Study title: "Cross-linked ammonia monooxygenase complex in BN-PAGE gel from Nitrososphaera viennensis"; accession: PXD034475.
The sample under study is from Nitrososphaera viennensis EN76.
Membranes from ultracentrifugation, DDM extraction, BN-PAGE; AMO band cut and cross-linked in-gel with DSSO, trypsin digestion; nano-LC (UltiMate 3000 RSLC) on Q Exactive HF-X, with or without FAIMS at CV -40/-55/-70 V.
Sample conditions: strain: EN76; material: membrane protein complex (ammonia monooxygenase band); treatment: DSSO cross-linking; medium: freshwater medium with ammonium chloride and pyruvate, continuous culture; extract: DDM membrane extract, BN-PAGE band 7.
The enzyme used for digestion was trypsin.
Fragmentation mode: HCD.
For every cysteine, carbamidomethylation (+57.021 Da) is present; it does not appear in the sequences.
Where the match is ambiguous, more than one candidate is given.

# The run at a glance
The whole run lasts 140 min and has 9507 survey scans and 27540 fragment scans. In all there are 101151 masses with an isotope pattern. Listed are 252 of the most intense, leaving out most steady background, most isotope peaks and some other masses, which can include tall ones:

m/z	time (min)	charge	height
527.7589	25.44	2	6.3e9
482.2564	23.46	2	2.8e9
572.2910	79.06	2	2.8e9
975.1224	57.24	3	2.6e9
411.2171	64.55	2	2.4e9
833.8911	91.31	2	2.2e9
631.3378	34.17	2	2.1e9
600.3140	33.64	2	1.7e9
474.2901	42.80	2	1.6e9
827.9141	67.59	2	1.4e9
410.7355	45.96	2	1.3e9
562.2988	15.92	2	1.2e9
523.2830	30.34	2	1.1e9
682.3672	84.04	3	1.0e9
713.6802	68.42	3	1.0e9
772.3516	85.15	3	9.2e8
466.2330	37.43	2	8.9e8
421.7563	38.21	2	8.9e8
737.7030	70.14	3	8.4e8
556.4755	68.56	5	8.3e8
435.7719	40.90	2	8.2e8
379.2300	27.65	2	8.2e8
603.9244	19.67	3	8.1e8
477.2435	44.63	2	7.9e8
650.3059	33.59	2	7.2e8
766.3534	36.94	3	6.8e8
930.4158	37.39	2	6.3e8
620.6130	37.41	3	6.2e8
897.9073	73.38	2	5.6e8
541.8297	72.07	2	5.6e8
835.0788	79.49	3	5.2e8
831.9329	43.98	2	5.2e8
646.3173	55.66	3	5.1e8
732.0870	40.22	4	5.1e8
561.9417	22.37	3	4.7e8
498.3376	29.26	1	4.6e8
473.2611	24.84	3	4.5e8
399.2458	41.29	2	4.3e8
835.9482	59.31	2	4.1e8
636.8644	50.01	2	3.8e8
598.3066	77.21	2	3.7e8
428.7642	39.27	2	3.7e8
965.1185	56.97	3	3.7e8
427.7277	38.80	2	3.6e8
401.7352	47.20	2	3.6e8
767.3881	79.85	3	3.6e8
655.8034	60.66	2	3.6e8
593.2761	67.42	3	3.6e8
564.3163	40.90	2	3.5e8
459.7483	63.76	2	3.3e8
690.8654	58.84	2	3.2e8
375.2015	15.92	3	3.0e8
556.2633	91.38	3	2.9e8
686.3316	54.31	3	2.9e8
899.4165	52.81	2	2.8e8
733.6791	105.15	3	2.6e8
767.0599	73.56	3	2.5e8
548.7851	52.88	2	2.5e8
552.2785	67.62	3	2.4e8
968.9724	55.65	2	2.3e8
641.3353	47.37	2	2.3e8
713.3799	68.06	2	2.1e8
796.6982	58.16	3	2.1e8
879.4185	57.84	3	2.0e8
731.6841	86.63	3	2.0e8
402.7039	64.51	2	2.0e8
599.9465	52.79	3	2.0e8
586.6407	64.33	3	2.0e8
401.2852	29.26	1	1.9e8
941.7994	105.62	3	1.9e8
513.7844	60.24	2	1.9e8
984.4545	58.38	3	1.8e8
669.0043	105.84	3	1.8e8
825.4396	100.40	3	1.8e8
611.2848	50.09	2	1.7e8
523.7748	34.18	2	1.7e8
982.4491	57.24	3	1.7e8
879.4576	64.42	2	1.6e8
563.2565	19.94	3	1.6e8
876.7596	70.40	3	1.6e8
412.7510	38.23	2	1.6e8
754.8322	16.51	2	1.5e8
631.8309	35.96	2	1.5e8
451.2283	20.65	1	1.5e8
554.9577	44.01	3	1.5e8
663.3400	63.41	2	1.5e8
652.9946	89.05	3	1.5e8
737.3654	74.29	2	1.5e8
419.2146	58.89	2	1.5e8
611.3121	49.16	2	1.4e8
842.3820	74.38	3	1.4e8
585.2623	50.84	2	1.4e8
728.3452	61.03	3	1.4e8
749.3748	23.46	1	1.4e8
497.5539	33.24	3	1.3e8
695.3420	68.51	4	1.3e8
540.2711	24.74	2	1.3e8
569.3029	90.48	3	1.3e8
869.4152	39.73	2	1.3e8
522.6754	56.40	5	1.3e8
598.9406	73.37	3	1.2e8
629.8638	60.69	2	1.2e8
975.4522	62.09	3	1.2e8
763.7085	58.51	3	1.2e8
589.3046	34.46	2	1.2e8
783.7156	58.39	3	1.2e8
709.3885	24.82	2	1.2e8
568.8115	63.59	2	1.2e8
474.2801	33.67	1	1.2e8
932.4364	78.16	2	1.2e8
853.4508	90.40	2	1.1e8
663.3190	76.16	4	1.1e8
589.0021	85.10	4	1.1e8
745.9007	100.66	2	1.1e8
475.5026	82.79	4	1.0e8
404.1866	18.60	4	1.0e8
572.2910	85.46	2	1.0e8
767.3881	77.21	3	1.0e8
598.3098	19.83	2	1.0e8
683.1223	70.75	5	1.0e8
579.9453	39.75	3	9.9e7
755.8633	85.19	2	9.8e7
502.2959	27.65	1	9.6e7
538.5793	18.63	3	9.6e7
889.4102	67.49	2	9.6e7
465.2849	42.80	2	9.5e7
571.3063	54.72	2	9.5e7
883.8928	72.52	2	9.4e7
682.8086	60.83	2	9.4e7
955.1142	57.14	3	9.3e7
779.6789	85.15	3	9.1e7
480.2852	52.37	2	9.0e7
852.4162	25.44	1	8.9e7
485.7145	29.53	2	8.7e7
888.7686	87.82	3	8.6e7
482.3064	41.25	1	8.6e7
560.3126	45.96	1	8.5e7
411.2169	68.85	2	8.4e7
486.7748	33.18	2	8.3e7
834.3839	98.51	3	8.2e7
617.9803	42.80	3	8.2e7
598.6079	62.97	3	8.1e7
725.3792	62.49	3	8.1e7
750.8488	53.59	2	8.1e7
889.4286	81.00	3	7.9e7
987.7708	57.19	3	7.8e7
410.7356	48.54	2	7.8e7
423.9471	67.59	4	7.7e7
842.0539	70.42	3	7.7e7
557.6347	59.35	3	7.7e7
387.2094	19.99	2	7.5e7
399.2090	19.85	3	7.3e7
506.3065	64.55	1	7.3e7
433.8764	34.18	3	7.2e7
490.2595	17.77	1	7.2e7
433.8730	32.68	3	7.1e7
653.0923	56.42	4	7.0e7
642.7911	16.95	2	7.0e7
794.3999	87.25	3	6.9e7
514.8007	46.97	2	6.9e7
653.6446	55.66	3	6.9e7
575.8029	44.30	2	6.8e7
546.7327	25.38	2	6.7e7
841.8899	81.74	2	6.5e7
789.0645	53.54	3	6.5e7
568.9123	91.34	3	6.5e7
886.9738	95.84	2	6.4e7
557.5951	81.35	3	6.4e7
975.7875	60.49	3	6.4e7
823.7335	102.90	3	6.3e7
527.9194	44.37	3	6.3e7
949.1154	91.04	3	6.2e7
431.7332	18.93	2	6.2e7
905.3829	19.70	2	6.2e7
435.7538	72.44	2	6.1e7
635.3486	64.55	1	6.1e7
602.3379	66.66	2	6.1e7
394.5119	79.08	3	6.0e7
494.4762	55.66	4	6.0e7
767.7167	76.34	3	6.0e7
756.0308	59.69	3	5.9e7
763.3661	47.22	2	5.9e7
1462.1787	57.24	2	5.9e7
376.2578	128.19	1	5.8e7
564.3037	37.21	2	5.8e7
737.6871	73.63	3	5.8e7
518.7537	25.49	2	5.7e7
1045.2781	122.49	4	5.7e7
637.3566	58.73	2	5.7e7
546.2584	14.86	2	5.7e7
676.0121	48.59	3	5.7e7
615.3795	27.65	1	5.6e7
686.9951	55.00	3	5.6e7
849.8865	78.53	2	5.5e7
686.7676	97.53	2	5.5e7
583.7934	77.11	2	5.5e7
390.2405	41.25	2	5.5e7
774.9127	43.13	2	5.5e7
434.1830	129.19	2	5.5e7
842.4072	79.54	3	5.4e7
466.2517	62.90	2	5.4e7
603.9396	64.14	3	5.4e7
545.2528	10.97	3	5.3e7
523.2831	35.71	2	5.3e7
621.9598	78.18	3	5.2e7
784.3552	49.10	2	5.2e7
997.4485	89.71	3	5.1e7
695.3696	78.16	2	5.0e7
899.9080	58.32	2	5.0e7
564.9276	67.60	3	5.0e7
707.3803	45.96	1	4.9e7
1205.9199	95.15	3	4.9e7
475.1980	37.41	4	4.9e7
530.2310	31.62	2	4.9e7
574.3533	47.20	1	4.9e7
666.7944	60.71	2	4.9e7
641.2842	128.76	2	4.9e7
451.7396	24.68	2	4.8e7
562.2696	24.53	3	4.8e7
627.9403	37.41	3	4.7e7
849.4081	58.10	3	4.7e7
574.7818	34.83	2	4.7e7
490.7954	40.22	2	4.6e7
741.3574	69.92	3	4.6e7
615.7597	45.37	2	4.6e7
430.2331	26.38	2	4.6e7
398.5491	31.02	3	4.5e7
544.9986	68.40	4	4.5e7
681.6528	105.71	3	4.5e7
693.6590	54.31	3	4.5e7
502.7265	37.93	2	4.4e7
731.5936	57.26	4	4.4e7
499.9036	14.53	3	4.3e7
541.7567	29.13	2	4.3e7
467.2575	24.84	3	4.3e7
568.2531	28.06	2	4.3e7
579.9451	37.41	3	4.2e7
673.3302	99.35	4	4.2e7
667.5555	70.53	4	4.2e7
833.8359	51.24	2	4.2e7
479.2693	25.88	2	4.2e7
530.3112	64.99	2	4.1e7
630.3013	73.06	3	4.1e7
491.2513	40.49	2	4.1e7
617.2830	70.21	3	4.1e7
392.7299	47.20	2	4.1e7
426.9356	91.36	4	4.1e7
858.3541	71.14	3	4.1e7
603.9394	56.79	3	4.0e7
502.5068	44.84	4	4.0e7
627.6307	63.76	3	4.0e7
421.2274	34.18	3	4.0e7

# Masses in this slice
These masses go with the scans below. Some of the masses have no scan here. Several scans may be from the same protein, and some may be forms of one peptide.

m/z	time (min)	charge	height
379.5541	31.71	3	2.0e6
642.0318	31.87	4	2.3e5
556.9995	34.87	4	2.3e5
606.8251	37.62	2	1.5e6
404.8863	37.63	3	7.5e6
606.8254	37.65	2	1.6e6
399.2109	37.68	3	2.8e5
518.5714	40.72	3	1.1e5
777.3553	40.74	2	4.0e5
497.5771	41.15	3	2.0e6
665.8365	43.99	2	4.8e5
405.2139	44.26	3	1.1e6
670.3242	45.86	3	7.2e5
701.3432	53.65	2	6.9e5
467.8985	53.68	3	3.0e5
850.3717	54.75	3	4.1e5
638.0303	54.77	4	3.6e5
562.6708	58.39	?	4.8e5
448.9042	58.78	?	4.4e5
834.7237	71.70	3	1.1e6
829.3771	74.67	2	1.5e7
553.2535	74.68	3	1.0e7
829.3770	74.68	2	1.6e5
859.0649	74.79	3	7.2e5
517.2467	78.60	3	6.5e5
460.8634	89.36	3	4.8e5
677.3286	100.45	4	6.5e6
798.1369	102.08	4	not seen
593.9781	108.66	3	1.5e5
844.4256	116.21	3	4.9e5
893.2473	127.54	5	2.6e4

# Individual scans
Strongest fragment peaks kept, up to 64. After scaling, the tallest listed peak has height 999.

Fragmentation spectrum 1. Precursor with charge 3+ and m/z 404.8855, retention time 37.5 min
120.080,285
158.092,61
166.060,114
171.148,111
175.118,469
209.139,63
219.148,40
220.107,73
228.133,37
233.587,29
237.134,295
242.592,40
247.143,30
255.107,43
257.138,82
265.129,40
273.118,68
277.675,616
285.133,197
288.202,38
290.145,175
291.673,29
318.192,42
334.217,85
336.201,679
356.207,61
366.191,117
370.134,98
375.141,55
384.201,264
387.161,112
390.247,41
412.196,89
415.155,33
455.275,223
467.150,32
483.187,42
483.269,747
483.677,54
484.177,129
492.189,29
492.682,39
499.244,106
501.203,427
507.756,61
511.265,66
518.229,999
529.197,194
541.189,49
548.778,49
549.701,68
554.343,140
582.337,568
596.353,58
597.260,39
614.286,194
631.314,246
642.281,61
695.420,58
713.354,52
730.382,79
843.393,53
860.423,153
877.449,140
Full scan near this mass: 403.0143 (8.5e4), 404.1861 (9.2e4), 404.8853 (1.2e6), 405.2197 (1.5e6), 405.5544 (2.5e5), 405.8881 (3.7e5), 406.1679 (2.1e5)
ID: VVHFVLNNDR, probability 99%
Identified fragments:
y1	175.12
y2	290.15
y4	518.23
y5	631.31
y6	730.38
y7	877.45
y8++	507.76
b3	336.20
b4	483.27
b5	582.34
b5++	291.67
b6	695.42
y1-NH3	158.09
y2-NH3	273.12
y3-NH3	387.16
y4-NH3	501.20
y5-NH3	614.29
y6-NH3	713.35
y7-NH3	860.42
y8-NH3++	499.24
y9-NH3++	548.78
b3-H2O	318.19
a2	171.15
a4	455.28
a5	554.34
internal-VH-CO	209.14
internal-FV-CO	219.15
internal-LN	228.13
internal-VH	237.13
internal-FV	247.14
internal-HF-CO	257.14
internal-HF	285.13
internal-VHF	384.20
imm(F)	120.08

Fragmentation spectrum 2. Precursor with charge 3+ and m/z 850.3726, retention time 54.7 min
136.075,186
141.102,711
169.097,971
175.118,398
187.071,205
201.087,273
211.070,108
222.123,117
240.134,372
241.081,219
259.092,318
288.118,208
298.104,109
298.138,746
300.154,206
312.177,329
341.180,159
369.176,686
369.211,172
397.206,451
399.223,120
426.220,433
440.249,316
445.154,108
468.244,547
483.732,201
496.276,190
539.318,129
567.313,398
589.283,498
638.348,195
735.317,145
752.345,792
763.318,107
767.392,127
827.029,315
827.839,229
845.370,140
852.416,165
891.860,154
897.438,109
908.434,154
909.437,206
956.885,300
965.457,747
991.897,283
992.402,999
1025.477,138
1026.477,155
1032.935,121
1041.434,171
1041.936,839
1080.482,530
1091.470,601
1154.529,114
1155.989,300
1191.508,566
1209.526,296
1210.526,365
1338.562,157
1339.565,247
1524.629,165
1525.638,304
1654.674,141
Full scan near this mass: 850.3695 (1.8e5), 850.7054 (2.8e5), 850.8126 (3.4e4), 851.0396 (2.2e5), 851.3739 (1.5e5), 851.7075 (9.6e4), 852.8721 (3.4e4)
ID: APAEVVAEEEGEEEDGGVYYNHR, probability 98%
Identified fragments:
y1	175.12
y2	312.18
y3	426.22
y4	589.28
y5	752.35
y7	908.43
y8	965.46
y9	1080.48
y10	1209.53
y11	1338.56
y13	1524.63
y15++	891.86
y17++	991.90
y18++	1041.43
b2	169.10
b3	240.13
b4	369.18
b5	468.24
b6	567.31
b7	638.35
b8	767.39
b10	1025.48
y5-NH3	735.32
y10-H2O	1191.51
b3-H2O	222.12
a2	141.10
a4	341.18
a5	440.25
a6	539.32
internal-EG	187.07
internal-AE	201.09
internal-EE-H2O	241.08
internal-EE	259.09
internal-PAE	298.14
internal-AEV	300.15
internal-PAEV	397.21
internal-AEVV	399.22
internal-EEEG	445.15
internal-PAEVV	496.28
imm(Y)	136.08
b10 isotope	1026.48
y10 isotope	1210.53
y11 isotope	1339.57
y13 isotope	1525.64

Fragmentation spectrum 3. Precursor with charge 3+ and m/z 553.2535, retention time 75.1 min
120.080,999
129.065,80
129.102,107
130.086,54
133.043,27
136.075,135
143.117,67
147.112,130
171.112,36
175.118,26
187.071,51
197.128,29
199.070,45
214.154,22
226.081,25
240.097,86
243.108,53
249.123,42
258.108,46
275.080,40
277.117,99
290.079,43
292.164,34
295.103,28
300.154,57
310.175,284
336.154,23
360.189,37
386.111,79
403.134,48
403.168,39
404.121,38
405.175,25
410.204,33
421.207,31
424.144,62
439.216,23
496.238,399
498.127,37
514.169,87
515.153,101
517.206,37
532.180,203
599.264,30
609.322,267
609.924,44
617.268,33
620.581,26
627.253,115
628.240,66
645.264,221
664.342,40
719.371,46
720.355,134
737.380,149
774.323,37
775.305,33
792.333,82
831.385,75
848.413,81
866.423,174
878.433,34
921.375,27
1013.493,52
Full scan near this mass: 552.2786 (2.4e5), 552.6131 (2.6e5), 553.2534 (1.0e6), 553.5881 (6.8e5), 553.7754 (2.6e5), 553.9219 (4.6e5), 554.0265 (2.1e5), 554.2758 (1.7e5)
ID: QNCELFEQLGEYK, probability 99%
Identified fragments:
y1	147.11
y2	310.18
y3	439.22
y4	496.24
y5	609.32
y6	737.38
y7	866.42
y8	1013.49
b2	243.11
b3	403.13
b4	532.18
b5	645.26
b6	792.33
b7	921.38
y1-H2O	129.10
y1-NH3	130.09
y2-H2O	292.16
y3-H2O	421.21
y6-H2O	719.37
y6-NH3	720.36
y6-H2O++	360.19
y7-H2O	848.41
b2-NH3	226.08
b3-NH3	386.11
b4-H2O	514.17
b4-NH3	515.15
b5-H2O	627.25
b5-NH3	628.24
b6-H2O	774.32
b6-NH3	775.31
a5	617.27
internal-LG-CO	143.12
internal-LG	171.11
internal-GE	187.07
internal-EQ-H2O	240.10
internal-FE-CO	249.12
internal-EQ	258.11
internal-NC	275.08
internal-FE	277.12
internal-CE	290.08
internal-LGE	300.15
internal-NCE	404.12
internal-FEQ	405.18
internal-NCEL	517.21
imm(F)	120.08
imm(C(cam))	133.04
imm(Y)	136.08

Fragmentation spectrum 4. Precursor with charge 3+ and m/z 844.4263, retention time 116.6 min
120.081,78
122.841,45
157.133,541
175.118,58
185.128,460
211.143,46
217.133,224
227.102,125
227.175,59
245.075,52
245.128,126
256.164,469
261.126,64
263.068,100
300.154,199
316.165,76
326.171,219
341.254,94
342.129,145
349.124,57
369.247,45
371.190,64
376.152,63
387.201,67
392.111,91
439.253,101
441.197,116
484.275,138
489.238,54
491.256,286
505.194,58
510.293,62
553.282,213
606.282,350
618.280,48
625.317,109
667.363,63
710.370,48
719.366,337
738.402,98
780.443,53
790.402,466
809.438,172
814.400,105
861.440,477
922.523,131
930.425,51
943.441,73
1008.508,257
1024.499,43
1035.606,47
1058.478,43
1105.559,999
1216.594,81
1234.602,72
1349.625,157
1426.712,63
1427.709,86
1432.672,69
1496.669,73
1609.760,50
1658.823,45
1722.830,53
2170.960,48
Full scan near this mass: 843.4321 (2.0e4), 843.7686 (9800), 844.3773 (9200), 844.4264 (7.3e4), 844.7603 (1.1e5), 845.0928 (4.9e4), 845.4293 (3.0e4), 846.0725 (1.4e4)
ID: ALAIDPEVLLM(ox)DEPFAALDSQTR, probability 99%
Identified fragments:
y1	175.12
y4	491.26
y5	606.28
y6	719.37
y7	790.40
y8	861.44
y9	1008.51
y10	1105.56
y10++	553.28
y11	1234.60
y12	1349.63
y13	1496.67
y14	1609.76
y15	1722.83
y18++	1024.50
b2	185.13
b3	256.16
b4	369.25
b5	484.28
b7	710.37
b8	809.44
b9	922.52
b10	1035.61
b13	1426.71
y3-NH3	387.20
y11-H2O	1216.59
y13-CH4SO	1432.67
y15-CH4SO	1658.82
a2	157.13
a4	341.25
internal-PF-CO	217.13
internal-PE	227.10
internal-LL	227.18
internal-DE	245.08
internal-PF	245.13
internal-LM(ox)	261.13
internal-M(ox)D	263.07
internal-AID	300.15
internal-PFA	316.17
internal-IDP	326.17
internal-DPE	342.13
internal-AALD	371.19
internal-LM(ox)D	376.15
internal-M(ox)DE	392.11
internal-PEVL	439.25
internal-DPEV	441.20
internal-LLM(ox)D	489.24
internal-LM(ox)DE	505.19
imm(F)	120.08
b13 isotope	1427.71

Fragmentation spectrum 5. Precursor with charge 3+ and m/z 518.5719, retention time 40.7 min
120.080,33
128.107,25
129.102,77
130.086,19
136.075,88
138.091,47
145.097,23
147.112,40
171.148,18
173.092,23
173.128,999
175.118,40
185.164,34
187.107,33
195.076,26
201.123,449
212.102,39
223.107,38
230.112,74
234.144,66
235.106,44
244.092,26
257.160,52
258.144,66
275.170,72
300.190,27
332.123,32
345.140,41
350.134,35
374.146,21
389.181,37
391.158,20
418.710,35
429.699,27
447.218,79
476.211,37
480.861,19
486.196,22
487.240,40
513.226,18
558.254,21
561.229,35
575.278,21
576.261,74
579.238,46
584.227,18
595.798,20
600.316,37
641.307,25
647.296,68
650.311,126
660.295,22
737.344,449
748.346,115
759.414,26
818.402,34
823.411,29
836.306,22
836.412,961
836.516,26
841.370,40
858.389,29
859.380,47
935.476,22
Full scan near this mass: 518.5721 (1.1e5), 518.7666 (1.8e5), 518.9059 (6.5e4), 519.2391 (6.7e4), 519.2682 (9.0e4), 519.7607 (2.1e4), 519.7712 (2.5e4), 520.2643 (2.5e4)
ID: TQDFSVQTAEGDQK, probability 99%
Identified fragments:
y1	147.11
y2	275.17
y2++	138.09
y4	447.22
y5	576.26
y6	647.30
y7	748.35
b2	230.11
b3	345.14
b5	579.24
y1-H2O	129.10
y1-NH3	130.09
y2-H2O	257.16
y2-NH3	258.14
y5-H2O	558.25
y8-H2O	858.39
y8-NH3	859.38
y8-H2O++	429.70
b2-H2O	212.10
b5-H2O	561.23
b6-H2O	660.30
imm(F)	120.08

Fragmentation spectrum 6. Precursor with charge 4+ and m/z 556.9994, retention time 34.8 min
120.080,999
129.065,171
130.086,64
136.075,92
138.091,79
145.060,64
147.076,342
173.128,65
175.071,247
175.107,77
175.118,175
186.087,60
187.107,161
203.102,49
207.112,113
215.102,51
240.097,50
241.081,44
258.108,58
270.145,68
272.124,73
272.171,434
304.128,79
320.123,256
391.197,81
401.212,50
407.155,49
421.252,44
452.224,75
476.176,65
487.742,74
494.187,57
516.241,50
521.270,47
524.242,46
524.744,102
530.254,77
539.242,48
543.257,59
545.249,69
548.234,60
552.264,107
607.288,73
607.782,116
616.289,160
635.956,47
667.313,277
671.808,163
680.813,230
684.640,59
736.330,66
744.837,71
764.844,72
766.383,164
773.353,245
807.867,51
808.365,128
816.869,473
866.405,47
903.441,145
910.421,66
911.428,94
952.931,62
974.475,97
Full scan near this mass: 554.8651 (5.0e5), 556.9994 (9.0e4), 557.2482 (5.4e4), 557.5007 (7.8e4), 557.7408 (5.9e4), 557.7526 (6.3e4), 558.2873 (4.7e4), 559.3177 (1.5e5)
ID: SSFGDVSGQEQEAHVHEEPR, probability 99%
Identified fragments:
y1	175.12
y2	272.17
y3	401.21
y4	530.25
y5	667.31
y6	766.38
y7	903.44
y7++	452.22
y8	974.48
y8++	487.74
y9++	552.26
y10++	616.29
y11++	680.81
y12++	744.84
y13++	773.35
y14++	816.87
y15++	866.41
b2	175.07
b5	494.19
y9-H2O++	543.26
y10-H2O++	607.29
y10-NH3++	607.78
y11-H2O++	671.81
y12-NH3++	736.33
y13-NH3++	764.84
y14-H2O++	807.87
b3-H2O	304.13
b5-H2O	476.18
a2	147.08
internal-SG	145.06
internal-GQ	186.09
internal-VS	187.11
internal-DV	215.10
internal-QE-H2O	240.10
internal-QE	258.11
internal-GDV	272.12
internal-FGD	320.12
internal-SFGD	407.16
imm(F)	120.08

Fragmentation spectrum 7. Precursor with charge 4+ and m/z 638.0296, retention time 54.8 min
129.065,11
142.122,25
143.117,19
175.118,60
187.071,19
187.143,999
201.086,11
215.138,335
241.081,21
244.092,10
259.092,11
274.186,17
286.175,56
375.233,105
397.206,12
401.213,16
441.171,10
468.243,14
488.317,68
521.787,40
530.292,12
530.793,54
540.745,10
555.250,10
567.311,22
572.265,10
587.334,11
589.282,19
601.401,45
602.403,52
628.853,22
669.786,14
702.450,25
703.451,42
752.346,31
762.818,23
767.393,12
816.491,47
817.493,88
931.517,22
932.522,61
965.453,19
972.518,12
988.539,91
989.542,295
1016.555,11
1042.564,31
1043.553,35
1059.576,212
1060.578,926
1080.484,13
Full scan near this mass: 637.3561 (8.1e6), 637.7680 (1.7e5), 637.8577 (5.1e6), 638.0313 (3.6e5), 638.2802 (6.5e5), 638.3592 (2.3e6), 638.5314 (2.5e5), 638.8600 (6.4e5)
The same neutral mass as scan 2, in a different charge state and at about the same time. Shared peaks include scan 2's b5, b6, b8, y1, y4, y5, y8 and y9.
ID: APAEVVAEEEGEEEDGGVYYNHR, probability 90%
Identified fragments:
y1	175.12
y4	589.28
y5	752.35
y8	965.45
y9	1080.48
y9++	540.75
y11++	669.79
y13++	762.82
b5	468.24
b6	567.31
b8	767.39

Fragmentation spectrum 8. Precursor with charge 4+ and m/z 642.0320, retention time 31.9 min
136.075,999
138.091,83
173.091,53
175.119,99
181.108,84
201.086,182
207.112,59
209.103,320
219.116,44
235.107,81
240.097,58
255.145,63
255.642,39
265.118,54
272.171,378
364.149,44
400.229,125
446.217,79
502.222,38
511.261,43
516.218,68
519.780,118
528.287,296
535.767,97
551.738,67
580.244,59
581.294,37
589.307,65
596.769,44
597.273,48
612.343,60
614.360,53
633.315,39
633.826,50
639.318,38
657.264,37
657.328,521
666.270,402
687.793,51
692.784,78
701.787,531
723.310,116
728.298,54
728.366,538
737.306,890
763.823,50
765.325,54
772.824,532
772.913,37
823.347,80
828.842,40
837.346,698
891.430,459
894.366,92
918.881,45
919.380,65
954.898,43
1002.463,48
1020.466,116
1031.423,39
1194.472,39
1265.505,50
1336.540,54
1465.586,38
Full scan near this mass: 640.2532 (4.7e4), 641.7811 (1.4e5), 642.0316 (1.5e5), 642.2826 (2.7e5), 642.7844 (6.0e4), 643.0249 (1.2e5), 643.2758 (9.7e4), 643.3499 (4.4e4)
ID: HAGGGGQAEEHAGGDAAAEYAEQQPR with an M+1 precursor, probability 99%
Identified fragments:
y1	175.12
y2	272.17
y3	400.23
y4	528.29
y5	657.33
y6	728.37
y7	891.43
y7++	446.22
y8	1020.47
b2	209.10
b9	765.33
b10	894.37
b11	1031.42
b11++	516.22
b12++	551.74
b13++	580.24
b15++	666.27
b16++	701.79
b17++	737.31
b18++	772.82
b19++	837.35
b20++	918.88
y2-NH3	255.15
y4-NH3	511.26
y5-H2O	639.32
y8-H2O	1002.46
y8-NH3++	502.22
y14-NH3++	723.31
b15-H2O++	657.26
b16-H2O++	692.78
b17-H2O++	728.30
b18-H2O++	763.82
a2	181.11
internal-AE-CO	173.09
internal-AE	201.09
internal-YA-CO	207.11
internal-YA	235.11
internal-AEY	364.15
imm(Y)	136.08
b20++ isotope	919.38

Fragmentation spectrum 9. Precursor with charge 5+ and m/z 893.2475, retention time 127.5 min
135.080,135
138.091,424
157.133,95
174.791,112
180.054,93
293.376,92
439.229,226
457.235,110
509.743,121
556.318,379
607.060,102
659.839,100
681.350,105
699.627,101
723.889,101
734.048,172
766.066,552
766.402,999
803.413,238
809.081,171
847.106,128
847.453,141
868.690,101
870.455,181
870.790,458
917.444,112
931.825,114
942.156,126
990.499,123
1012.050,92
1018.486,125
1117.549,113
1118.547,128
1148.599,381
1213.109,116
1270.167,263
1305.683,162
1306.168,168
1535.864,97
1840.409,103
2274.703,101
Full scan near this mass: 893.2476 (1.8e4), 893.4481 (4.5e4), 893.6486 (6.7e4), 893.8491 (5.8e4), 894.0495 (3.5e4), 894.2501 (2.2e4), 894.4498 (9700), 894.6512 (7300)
ID: not identified

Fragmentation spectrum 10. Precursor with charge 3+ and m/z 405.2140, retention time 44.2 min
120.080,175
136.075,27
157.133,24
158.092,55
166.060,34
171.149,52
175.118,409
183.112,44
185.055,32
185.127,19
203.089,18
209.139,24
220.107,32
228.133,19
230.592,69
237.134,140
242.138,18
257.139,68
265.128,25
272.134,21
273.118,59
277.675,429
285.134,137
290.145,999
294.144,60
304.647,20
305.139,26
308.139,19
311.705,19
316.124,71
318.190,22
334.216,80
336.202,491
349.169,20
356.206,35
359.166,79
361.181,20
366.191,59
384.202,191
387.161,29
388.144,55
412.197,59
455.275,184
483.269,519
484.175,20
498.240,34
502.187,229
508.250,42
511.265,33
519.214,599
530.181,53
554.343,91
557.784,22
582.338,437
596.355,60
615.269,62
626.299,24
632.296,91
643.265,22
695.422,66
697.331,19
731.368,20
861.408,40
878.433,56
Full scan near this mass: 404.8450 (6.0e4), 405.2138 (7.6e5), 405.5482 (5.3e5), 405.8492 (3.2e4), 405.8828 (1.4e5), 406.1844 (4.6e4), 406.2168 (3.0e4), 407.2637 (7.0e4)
Compared with scan 1, this peptide measures about 0.99 Da heavier. Recurring here: scan 1's b3, b4, b5, b6, y1 and y2. Shifted by that mass, divided by the ion's charge: that scan's y4 to 519.21, y5 to 632.30, y6 to 731.37, y7 to 878.43, y8++ to 508.25.
ID: VVHFVLNN(deam)DR, probability 99%
Identified fragments:
y1	175.12
y2	290.15
y3++	203.09
y4	519.21
y5	632.30
y6	731.37
y7	878.43
y8++	508.25
y9++	557.78
b3	336.20
b4	483.27
b4++	242.14
b5	582.34
b6	695.42
y1-NH3	158.09
y2-H2O	272.13
y2-NH3	273.12
y3-H2O	387.16
y3-NH3	388.14
y4-NH3	502.19
y5-NH3	615.27
y5-NH3++	308.14
y7-NH3	861.41
b3-H2O	318.19
a2	171.15
a4	455.28
a5	554.34
internal-VH-CO	209.14
internal-LN	228.13
internal-VH	237.13
internal-HF-CO	257.14
internal-HF	285.13
internal-VHF	384.20
imm(F)	120.08

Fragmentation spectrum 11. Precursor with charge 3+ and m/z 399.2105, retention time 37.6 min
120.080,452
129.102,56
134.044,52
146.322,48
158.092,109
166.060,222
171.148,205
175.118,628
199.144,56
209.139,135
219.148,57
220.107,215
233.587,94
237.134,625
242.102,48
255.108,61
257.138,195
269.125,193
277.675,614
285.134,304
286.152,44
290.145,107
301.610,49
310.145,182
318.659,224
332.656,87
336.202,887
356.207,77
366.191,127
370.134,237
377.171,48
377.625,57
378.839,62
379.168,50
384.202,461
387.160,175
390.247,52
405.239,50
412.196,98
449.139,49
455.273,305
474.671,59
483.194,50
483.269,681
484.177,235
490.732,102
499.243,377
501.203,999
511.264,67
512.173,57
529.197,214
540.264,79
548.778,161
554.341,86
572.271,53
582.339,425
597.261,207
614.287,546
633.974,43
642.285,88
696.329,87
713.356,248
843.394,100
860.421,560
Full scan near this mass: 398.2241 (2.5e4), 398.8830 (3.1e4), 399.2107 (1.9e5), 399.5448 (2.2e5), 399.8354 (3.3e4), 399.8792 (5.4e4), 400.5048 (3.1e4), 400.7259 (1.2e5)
Against scan 1, the neutral mass is about 17.02 Da lighter. The peaks in common include scan 1's b3, b4, b5, y1 and y2. Shifted by that mass, divided by the ion's charge: that scan's y4 to 501.20, y5 to 614.29, y6 to 713.36, y7 to 860.42, y8++ to 499.24.
ID: VVHFVLNN(-nh3)DR, probability 85%
Identified fragments:
y1	175.12
y2	290.15
y3	387.16
y4	501.20
y5	614.29
y6	713.36
y7	860.42
y8++	499.24
y9++	548.78
y9+++	366.19
b2	199.14
b3	336.20
b4	483.27
b5	582.34
b7++	405.24
y1-NH3	158.09
y3-NH3	370.13
y4-H2O	483.19
y4-NH3	484.18
y4-H2O++	242.10
y5-NH3	597.26
y6-NH3	696.33
y7-NH3	843.39
y8-NH3++	490.73
y9-NH3++	540.26
a2	171.15
a4	455.27
a5	554.34
internal-VH-CO	209.14
internal-VH	237.13
internal-HF-CO	257.14
internal-HF	285.13
internal-VHF	384.20
imm(F)	120.08

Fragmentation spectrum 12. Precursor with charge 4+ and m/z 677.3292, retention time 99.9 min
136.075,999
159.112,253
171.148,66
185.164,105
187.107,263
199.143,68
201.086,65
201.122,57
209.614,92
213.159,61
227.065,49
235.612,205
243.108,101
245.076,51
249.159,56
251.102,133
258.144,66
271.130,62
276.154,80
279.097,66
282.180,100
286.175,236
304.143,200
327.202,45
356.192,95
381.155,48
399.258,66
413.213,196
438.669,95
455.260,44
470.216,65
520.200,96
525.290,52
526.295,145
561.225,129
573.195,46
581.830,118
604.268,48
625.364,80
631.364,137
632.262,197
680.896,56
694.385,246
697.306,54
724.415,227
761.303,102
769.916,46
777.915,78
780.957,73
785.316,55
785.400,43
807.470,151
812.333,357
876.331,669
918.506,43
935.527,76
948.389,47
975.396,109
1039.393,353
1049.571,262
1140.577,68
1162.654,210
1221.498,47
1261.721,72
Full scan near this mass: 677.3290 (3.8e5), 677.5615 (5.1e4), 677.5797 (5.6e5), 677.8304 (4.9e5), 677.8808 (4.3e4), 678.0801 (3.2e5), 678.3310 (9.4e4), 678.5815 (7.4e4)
ID: not identified

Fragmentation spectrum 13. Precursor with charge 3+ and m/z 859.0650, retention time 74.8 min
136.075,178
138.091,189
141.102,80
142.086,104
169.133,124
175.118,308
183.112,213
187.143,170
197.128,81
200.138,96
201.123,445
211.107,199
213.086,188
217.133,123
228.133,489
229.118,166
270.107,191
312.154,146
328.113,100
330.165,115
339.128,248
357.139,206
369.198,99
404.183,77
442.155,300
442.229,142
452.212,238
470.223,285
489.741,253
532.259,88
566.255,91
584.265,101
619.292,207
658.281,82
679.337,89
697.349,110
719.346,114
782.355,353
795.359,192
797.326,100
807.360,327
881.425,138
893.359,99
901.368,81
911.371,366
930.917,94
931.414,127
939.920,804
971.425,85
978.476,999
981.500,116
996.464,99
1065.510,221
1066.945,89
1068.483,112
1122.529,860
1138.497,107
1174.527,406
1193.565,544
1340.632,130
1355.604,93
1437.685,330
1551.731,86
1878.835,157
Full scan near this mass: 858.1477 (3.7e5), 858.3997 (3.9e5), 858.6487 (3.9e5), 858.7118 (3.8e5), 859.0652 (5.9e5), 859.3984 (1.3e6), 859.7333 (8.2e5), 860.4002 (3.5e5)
ID: INPDGSIPDDNPFAGSPVYSYGHR, probability 99%
Identified fragments:
y1	175.12
y3	369.20
y4	532.26
y5	619.29
y6	782.36
y7	881.43
y8	978.48
y8++	489.74
y9	1065.51
y10	1122.53
y11	1193.57
y12	1340.63
y13	1437.69
y13++	719.35
y14	1551.73
y17	1878.84
y17++	939.92
y18++	996.46
y20++	1068.48
y22++	1174.53
b2	228.13
b6	584.27
b7	697.35
b11	1138.50
y17-H2O++	930.92
y17-NH3++	931.41
b2-NH3	211.11
b6-H2O	566.26
b7-H2O	679.34
a2	200.14
internal-PV-CO	169.13
internal-SI-H2O	183.11
internal-PV	197.13
internal-SI	201.12
internal-PD	213.09
internal-PDG	270.11
internal-PDD	328.11
internal-PDGS	357.14
internal-PDDN	442.16
internal-PDGSI	470.22
imm(Y)	136.08

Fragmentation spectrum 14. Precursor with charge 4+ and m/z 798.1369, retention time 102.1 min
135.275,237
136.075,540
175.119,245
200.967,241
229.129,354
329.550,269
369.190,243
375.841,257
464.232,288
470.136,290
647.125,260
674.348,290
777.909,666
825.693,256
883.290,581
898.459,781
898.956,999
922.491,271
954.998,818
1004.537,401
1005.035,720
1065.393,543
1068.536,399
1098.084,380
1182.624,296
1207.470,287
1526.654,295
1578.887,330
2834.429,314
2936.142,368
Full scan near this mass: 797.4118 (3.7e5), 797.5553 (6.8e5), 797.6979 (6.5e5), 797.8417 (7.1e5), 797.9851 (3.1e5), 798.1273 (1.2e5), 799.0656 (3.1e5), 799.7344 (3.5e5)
ID: M(ox)PCAEDYLSVVLNQLCVLHEKTPVSDR, probability 90%
Identified fragments:
y1	175.12
y6	674.35
y9	1068.54
y15++	898.46
y16++	955.00
y17++	1004.54
b7	883.29
b9-H2O	1065.39
imm(Y)	136.08
y15++ isotope	898.96
y17++ isotope	1005.04

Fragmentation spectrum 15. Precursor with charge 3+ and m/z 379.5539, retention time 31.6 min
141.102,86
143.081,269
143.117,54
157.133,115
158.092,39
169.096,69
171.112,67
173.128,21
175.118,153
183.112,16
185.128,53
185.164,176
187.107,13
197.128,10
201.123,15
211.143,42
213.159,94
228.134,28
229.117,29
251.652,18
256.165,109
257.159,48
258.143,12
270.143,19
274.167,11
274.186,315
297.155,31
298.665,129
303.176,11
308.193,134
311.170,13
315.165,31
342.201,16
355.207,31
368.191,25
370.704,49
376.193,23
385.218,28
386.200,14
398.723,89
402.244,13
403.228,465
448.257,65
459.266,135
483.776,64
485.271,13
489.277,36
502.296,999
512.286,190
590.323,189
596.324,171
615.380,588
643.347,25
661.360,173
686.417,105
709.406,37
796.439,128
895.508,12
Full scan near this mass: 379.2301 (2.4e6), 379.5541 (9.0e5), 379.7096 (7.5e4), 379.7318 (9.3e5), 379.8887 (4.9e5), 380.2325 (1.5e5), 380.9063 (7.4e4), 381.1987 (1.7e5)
ID: LGAVSIHGVQR, probability 99%
Identified fragments:
y1	175.12
y2	303.18
y3	402.24
y4	459.27
y5	596.32
y5++	298.67
y6	709.41
y6++	355.21
y7	796.44
y7++	398.72
y8	895.51
y8++	448.26
y9++	483.78
y10++	512.29
b2	171.11
y1-NH3	158.09
y3-NH3	385.22
a2	143.12
internal-GAV	228.13
internal-AVS	258.14
internal-GAVS	315.17

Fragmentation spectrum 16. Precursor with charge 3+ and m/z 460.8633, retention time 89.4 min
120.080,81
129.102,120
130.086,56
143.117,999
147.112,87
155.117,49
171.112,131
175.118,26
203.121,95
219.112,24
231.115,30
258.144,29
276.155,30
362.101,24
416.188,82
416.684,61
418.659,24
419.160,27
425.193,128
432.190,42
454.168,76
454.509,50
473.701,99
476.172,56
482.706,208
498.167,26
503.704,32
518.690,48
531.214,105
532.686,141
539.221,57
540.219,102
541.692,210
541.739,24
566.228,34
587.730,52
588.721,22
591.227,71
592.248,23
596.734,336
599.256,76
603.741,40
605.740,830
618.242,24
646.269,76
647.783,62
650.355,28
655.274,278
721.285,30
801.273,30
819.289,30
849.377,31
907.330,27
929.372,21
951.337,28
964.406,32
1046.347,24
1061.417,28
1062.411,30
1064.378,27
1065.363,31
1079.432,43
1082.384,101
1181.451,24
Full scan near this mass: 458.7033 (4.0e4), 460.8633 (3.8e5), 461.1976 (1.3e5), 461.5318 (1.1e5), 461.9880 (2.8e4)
ID: AVMDDFAAFVEK, carrying a calcium ion in place of two protons (+37.947 Da) at an undetermined site, probability 90%
Identified fragments:
y1	147.11
y7	849.38
y7++	425.19
y8	964.41
y8++	482.71
y9	1079.43
y9++	540.22
y10++	605.74
y11++	655.27
b2	171.11
y1-H2O	129.10
y1-NH3	130.09
y7-H2O++	416.19
y7-NH3++	416.68
y8-H2O++	473.70
y9-H2O	1061.42
y9-NH3	1062.41
y9-H2O++	531.21
y10-H2O++	596.73
y11-H2O++	646.27
a2	143.12
internal-VM-CO	203.12
internal-FA	219.11
internal-VM	231.12
internal-MDD	362.10
imm(F)	120.08

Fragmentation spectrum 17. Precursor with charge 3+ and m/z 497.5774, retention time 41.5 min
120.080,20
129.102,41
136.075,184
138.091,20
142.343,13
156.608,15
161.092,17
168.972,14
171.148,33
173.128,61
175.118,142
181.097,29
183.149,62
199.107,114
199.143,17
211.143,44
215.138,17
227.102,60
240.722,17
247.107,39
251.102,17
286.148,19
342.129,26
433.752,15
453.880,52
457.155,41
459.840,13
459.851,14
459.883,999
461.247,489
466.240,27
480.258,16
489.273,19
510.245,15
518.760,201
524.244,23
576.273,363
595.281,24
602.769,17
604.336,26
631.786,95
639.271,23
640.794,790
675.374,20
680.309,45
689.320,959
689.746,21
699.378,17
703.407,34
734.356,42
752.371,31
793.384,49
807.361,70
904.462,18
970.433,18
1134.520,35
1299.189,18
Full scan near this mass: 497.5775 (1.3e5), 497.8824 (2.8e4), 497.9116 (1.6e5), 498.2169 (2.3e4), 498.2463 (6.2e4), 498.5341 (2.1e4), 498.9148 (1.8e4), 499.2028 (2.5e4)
ID: LPEDDGLREYQR, probability 99%
Identified fragments:
y1	175.12
y3	466.24
y4	595.28
y7++	461.25
y8++	518.76
y9++	576.27
y10++	640.79
y11++	689.32
y11+++	459.88
b2	211.14
y2-NH3	286.15
y5-NH3	734.36
y7-NH3	904.46
y8-NH3++	510.25
y9-NH3	1134.52
y10-H2O++	631.79
y11-H2O++	680.31
a2	183.15
internal-PE-CO	199.11
internal-PE	227.10
internal-PED	342.13
internal-PEDD	457.16
imm(Y)	136.08

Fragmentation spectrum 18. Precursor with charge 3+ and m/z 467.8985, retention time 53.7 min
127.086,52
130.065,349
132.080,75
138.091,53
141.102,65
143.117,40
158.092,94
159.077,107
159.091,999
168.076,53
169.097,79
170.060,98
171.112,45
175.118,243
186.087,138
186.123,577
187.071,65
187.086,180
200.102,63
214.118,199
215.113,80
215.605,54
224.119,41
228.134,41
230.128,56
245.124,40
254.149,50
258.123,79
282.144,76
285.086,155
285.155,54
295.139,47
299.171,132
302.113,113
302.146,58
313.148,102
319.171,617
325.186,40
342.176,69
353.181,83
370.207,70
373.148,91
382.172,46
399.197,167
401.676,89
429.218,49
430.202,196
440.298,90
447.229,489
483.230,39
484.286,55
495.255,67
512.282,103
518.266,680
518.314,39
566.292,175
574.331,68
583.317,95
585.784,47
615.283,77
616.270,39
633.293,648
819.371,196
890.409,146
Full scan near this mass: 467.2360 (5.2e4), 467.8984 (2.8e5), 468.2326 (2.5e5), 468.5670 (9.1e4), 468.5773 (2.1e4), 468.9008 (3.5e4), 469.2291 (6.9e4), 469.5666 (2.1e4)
ID: NVQGLAWDAQGSR, probability 99%
Identified fragments:
y1	175.12
y3	319.17
y4	447.23
y4++	224.12
y5	518.27
y6	633.29
y7	819.37
y8	890.41
b2	214.12
b3	342.18
b4	399.20
b5	512.28
b6	583.32
y1-NH3	158.09
y2-NH3	245.12
y3-NH3	302.15
y4-H2O	429.22
y4-NH3	430.20
y4-H2O++	215.11
y4-NH3++	215.61
y6-H2O	615.28
y6-NH3	616.27
y7-NH3++	401.68
y11-H2O++	585.78
b4-NH3	382.17
b5-NH3	495.26
b6-NH3	566.29
a2	186.12
a5	484.29
internal-GL-CO	143.12
internal-DA-CO	159.08
internal-GL	171.11
internal-QG	186.09
internal-DA	187.07
internal-AQ	200.10
internal-VQ	228.13
internal-AW-CO	230.13
internal-AW	258.12
internal-VQG	285.16
internal-QGL	299.17
internal-WD	302.11
internal-QGLA	370.21
internal-AWD	373.15
imm(W)	159.09

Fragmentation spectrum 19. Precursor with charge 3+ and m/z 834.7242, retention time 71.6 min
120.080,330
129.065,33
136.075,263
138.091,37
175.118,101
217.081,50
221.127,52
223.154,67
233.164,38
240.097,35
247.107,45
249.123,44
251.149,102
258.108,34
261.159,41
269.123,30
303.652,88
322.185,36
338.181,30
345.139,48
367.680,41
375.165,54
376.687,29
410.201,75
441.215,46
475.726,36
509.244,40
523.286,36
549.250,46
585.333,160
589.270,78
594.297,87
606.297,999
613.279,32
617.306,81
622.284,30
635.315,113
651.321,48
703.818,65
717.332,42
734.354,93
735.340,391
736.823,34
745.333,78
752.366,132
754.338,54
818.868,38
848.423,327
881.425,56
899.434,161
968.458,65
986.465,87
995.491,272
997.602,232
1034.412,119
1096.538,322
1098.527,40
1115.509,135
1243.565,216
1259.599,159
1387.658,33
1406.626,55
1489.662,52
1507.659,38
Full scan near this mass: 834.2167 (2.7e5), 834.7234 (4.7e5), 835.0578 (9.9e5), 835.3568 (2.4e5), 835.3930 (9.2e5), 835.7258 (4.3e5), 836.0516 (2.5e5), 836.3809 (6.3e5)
ID: HLASGQGTFSEQYTFLEPGNYR, probability 99%
Identified fragments:
y1	175.12
y2	338.18
y4	509.24
y5	606.30
y5++	303.65
y6	735.34
y7	848.42
y8	995.49
y9	1096.54
y10	1259.60
y11	1387.66
b2	251.15
b3	322.19
b6	594.30
b7	651.32
b8	752.37
b8++	376.69
b9	899.43
b10	986.47
b11	1115.51
b12	1243.57
b12++	622.28
b13	1406.63
b13++	703.82
b14++	754.34
y5-NH3	589.27
y6-H2O	717.33
b8-H2O	734.35
b8-H2O++	367.68
b9-H2O	881.43
b9-H2O++	441.22
b10-H2O	968.46
b11-H2O++	549.25
b12-H2O++	613.28
b14-H2O	1489.66
b14-H2O++	745.33
b15-H2O++	818.87
a2	223.15
internal-SE	217.08
internal-TF-CO	221.13
internal-FL-CO	233.16
internal-EQ-H2O	240.10
internal-TF	249.12
internal-EQ	258.11
internal-FL	261.16
internal-PGN	269.12
internal-SEQ	345.14
imm(F)	120.08
imm(Y)	136.08

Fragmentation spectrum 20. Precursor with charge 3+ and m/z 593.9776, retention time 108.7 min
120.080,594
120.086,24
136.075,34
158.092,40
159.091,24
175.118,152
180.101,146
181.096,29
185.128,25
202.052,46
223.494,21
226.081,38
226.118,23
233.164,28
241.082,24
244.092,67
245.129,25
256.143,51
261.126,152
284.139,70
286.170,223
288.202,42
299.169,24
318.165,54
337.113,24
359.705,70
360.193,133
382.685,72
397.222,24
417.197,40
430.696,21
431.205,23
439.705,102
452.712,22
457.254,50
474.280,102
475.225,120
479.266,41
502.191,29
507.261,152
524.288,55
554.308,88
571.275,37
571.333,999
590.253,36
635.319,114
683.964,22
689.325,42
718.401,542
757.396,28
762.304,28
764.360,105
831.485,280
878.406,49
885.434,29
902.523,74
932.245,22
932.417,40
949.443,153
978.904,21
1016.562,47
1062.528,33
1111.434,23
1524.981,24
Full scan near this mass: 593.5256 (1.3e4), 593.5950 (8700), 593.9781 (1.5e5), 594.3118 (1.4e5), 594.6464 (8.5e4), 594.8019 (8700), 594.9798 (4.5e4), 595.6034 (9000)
ID: IM(ox)VFQENALFPWLR, probability 99%
Identified fragments:
y1	175.12
y2	288.20
y3	474.28
y4	571.33
y4++	286.17
y5	718.40
y5++	359.71
y6	831.49
y7	902.52
y8	1016.56
b2	261.13
b3	360.19
b4	507.26
b5	635.32
b6	764.36
b7	878.41
b8	949.44
b9	1062.53
y1-NH3	158.09
y3-NH3	457.25
y4-NH3	554.31
b8-NH3	932.42
a4	479.27
internal-AL	185.13
internal-EN-H2O	226.08
internal-EN	244.09
internal-FP	245.13
internal-PW-CO	256.14
internal-PW	284.14
internal-NAL	299.17
internal-PWL	397.22
internal-FPW	431.21
imm(F)	120.08
imm(W)	159.09

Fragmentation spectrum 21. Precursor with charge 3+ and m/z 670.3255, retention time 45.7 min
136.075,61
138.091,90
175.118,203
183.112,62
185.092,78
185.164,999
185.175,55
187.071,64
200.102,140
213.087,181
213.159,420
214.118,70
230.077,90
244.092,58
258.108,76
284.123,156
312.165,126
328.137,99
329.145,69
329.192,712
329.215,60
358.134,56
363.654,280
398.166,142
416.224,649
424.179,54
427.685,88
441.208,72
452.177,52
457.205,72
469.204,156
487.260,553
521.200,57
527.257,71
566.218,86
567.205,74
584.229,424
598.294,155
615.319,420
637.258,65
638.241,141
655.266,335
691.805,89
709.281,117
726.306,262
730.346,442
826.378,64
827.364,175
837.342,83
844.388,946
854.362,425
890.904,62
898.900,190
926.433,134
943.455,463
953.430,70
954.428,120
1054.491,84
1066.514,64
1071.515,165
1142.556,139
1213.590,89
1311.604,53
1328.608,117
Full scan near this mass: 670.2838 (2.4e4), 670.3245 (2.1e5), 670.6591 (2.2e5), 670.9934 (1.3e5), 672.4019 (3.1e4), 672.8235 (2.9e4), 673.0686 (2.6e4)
ID: LVPDANADAAQVNDQASPGR, probability 99%
Identified fragments:
y1	175.12
y3	329.19
y4	416.22
y5	487.26
y6	615.32
y7	730.35
y8	844.39
y9	943.46
y10	1071.52
y11	1142.56
y12	1213.59
y13	1328.61
y18++	898.90
b2	213.16
b11	1066.51
y3-NH3	312.17
y4-NH3++	200.10
y6-NH3	598.29
y8-H2O	826.38
y8-NH3	827.36
y9-NH3	926.43
y10-NH3	1054.49
y10-H2O++	527.26
a2	185.16
internal-SP	185.09
internal-DA	187.07
internal-PD	213.09
internal-VN	214.12
internal-ND	230.08
internal-DQ	244.09
internal-ADA	258.11
internal-PDA	284.12
internal-VND	329.15
internal-NDQ	358.13
internal-PDAN	398.17
internal-QVND	457.21
internal-PDANA	469.20
internal-PDANAD	584.23

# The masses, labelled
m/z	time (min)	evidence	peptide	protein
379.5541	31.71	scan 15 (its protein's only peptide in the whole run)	LGAVSIHGVQR	mngA (rests on one peptide)
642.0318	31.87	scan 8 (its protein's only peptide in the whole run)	HAGGGGQAEEHAGGDAAAEYAEQQPR with an M+1 precursor	Putative chaperone DnaJ (A0A060HHP6) (rests on one peptide)
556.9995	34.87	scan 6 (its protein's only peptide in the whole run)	SSFGDVSGQEQEAHVHEEPR	Putative chaperone DnaJ (A0A060HHP6) (rests on one peptide)
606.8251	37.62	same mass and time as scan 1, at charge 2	VVHFVLNNDR	Uncharacterized protein (A0A060HGA7)
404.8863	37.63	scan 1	VVHFVLNNDR	Uncharacterized protein (A0A060HGA7)
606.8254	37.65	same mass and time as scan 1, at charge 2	VVHFVLNNDR	Uncharacterized protein (A0A060HGA7)
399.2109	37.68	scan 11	VVHFVLNN(-nh3)DR	Uncharacterized protein (A0A060HGA7)
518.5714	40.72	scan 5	TQDFSVQTAEGDQK	Uncharacterized protein (A0A060HGA7)
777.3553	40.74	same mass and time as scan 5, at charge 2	TQDFSVQTAEGDQK	Uncharacterized protein (A0A060HGA7)
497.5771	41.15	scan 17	LPEDDGLREYQR	ABC uptake transporter, ATP-binding protein (A0A060HTU7)
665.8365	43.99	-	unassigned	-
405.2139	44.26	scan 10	VVHFVLNN(deam)DR	Uncharacterized protein (A0A060HGA7)
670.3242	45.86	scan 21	LVPDANADAAQVNDQASPGR	Uncharacterized protein (A0A060HGA7)
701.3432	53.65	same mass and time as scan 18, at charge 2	NVQGLAWDAQGSR	Putative PQQ dependent glucose 1-dehydrogenase (A0A060HMB7)
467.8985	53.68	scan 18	NVQGLAWDAQGSR	Putative PQQ dependent glucose 1-dehydrogenase (A0A060HMB7)
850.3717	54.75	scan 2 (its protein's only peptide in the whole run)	APAEVVAEEEGEEEDGGVYYNHR	arsB (rests on one peptide)
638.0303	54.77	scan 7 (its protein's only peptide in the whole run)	APAEVVAEEEGEEEDGGVYYNHR	arsB (rests on one peptide)
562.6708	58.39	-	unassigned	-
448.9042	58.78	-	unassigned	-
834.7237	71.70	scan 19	HLASGQGTFSEQYTFLEPGNYR	Uncharacterized protein (A0A060HGA7)
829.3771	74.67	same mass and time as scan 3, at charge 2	QNCELFEQLGEYK	ALB of Homo sapiens, a contaminant
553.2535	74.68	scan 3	QNCELFEQLGEYK	ALB of Homo sapiens, a contaminant
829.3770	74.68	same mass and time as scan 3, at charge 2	QNCELFEQLGEYK	ALB of Homo sapiens, a contaminant
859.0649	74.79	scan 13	INPDGSIPDDNPFAGSPVYSYGHR	Putative PQQ dependent glucose 1-dehydrogenase (A0A060HMB7)
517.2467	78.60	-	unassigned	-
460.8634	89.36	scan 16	AVMDDFAAFVEK with a calcium ion in place of two protons (+37.947 Da) (unlocalised)	ALB of Homo sapiens, a contaminant
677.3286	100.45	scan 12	unassigned	-
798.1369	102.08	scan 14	M(ox)PCAEDYLSVVLNQLCVLHEKTPVSDR	ALB of Homo sapiens, a contaminant
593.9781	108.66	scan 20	IM(ox)VFQENALFPWLR	ABC uptake transporter, ATP-binding protein (A0A060HTU7)
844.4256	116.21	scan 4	ALAIDPEVLLM(ox)DEPFAALDSQTR	ABC uptake transporter, ATP-binding protein (A0A060HTU7)
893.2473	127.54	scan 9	unassigned	-

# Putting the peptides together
- Scans 1, 5, 10, 11, 19 and 21: 4 peptides of Uncharacterized protein (NVIE_014240, A0A060HGA7). These scans cover residues 110-129, 181-194, 279-288 and 374-395 of its 621 residues.
- Scans 3, 14 and 16: 3 peptides of Albumin (ALB, P02768, Homo sapiens), a common contaminant. These scans cover residues 414-426, 470-496 and 570-581 of its 609 residues.
- Scans 4, 17 and 20: 3 peptides of ABC uptake transporter, ATP-binding protein (NVIE_025900, A0A060HTU7). These scans cover residues 87-100, 156-178 and 236-247 of its 262 residues.
- Scans 6 and 8: 2 peptides of Putative chaperone DnaJ (NVIE_018630, A0A060HHP6). These scans cover residues 73-118 of its 218 residues.
- Scans 13 and 18: 2 peptides of Putative PQQ dependent glucose 1-dehydrogenase (NVIE_023630, A0A060HMB7). These scans cover residues 207-243 of its 375 residues.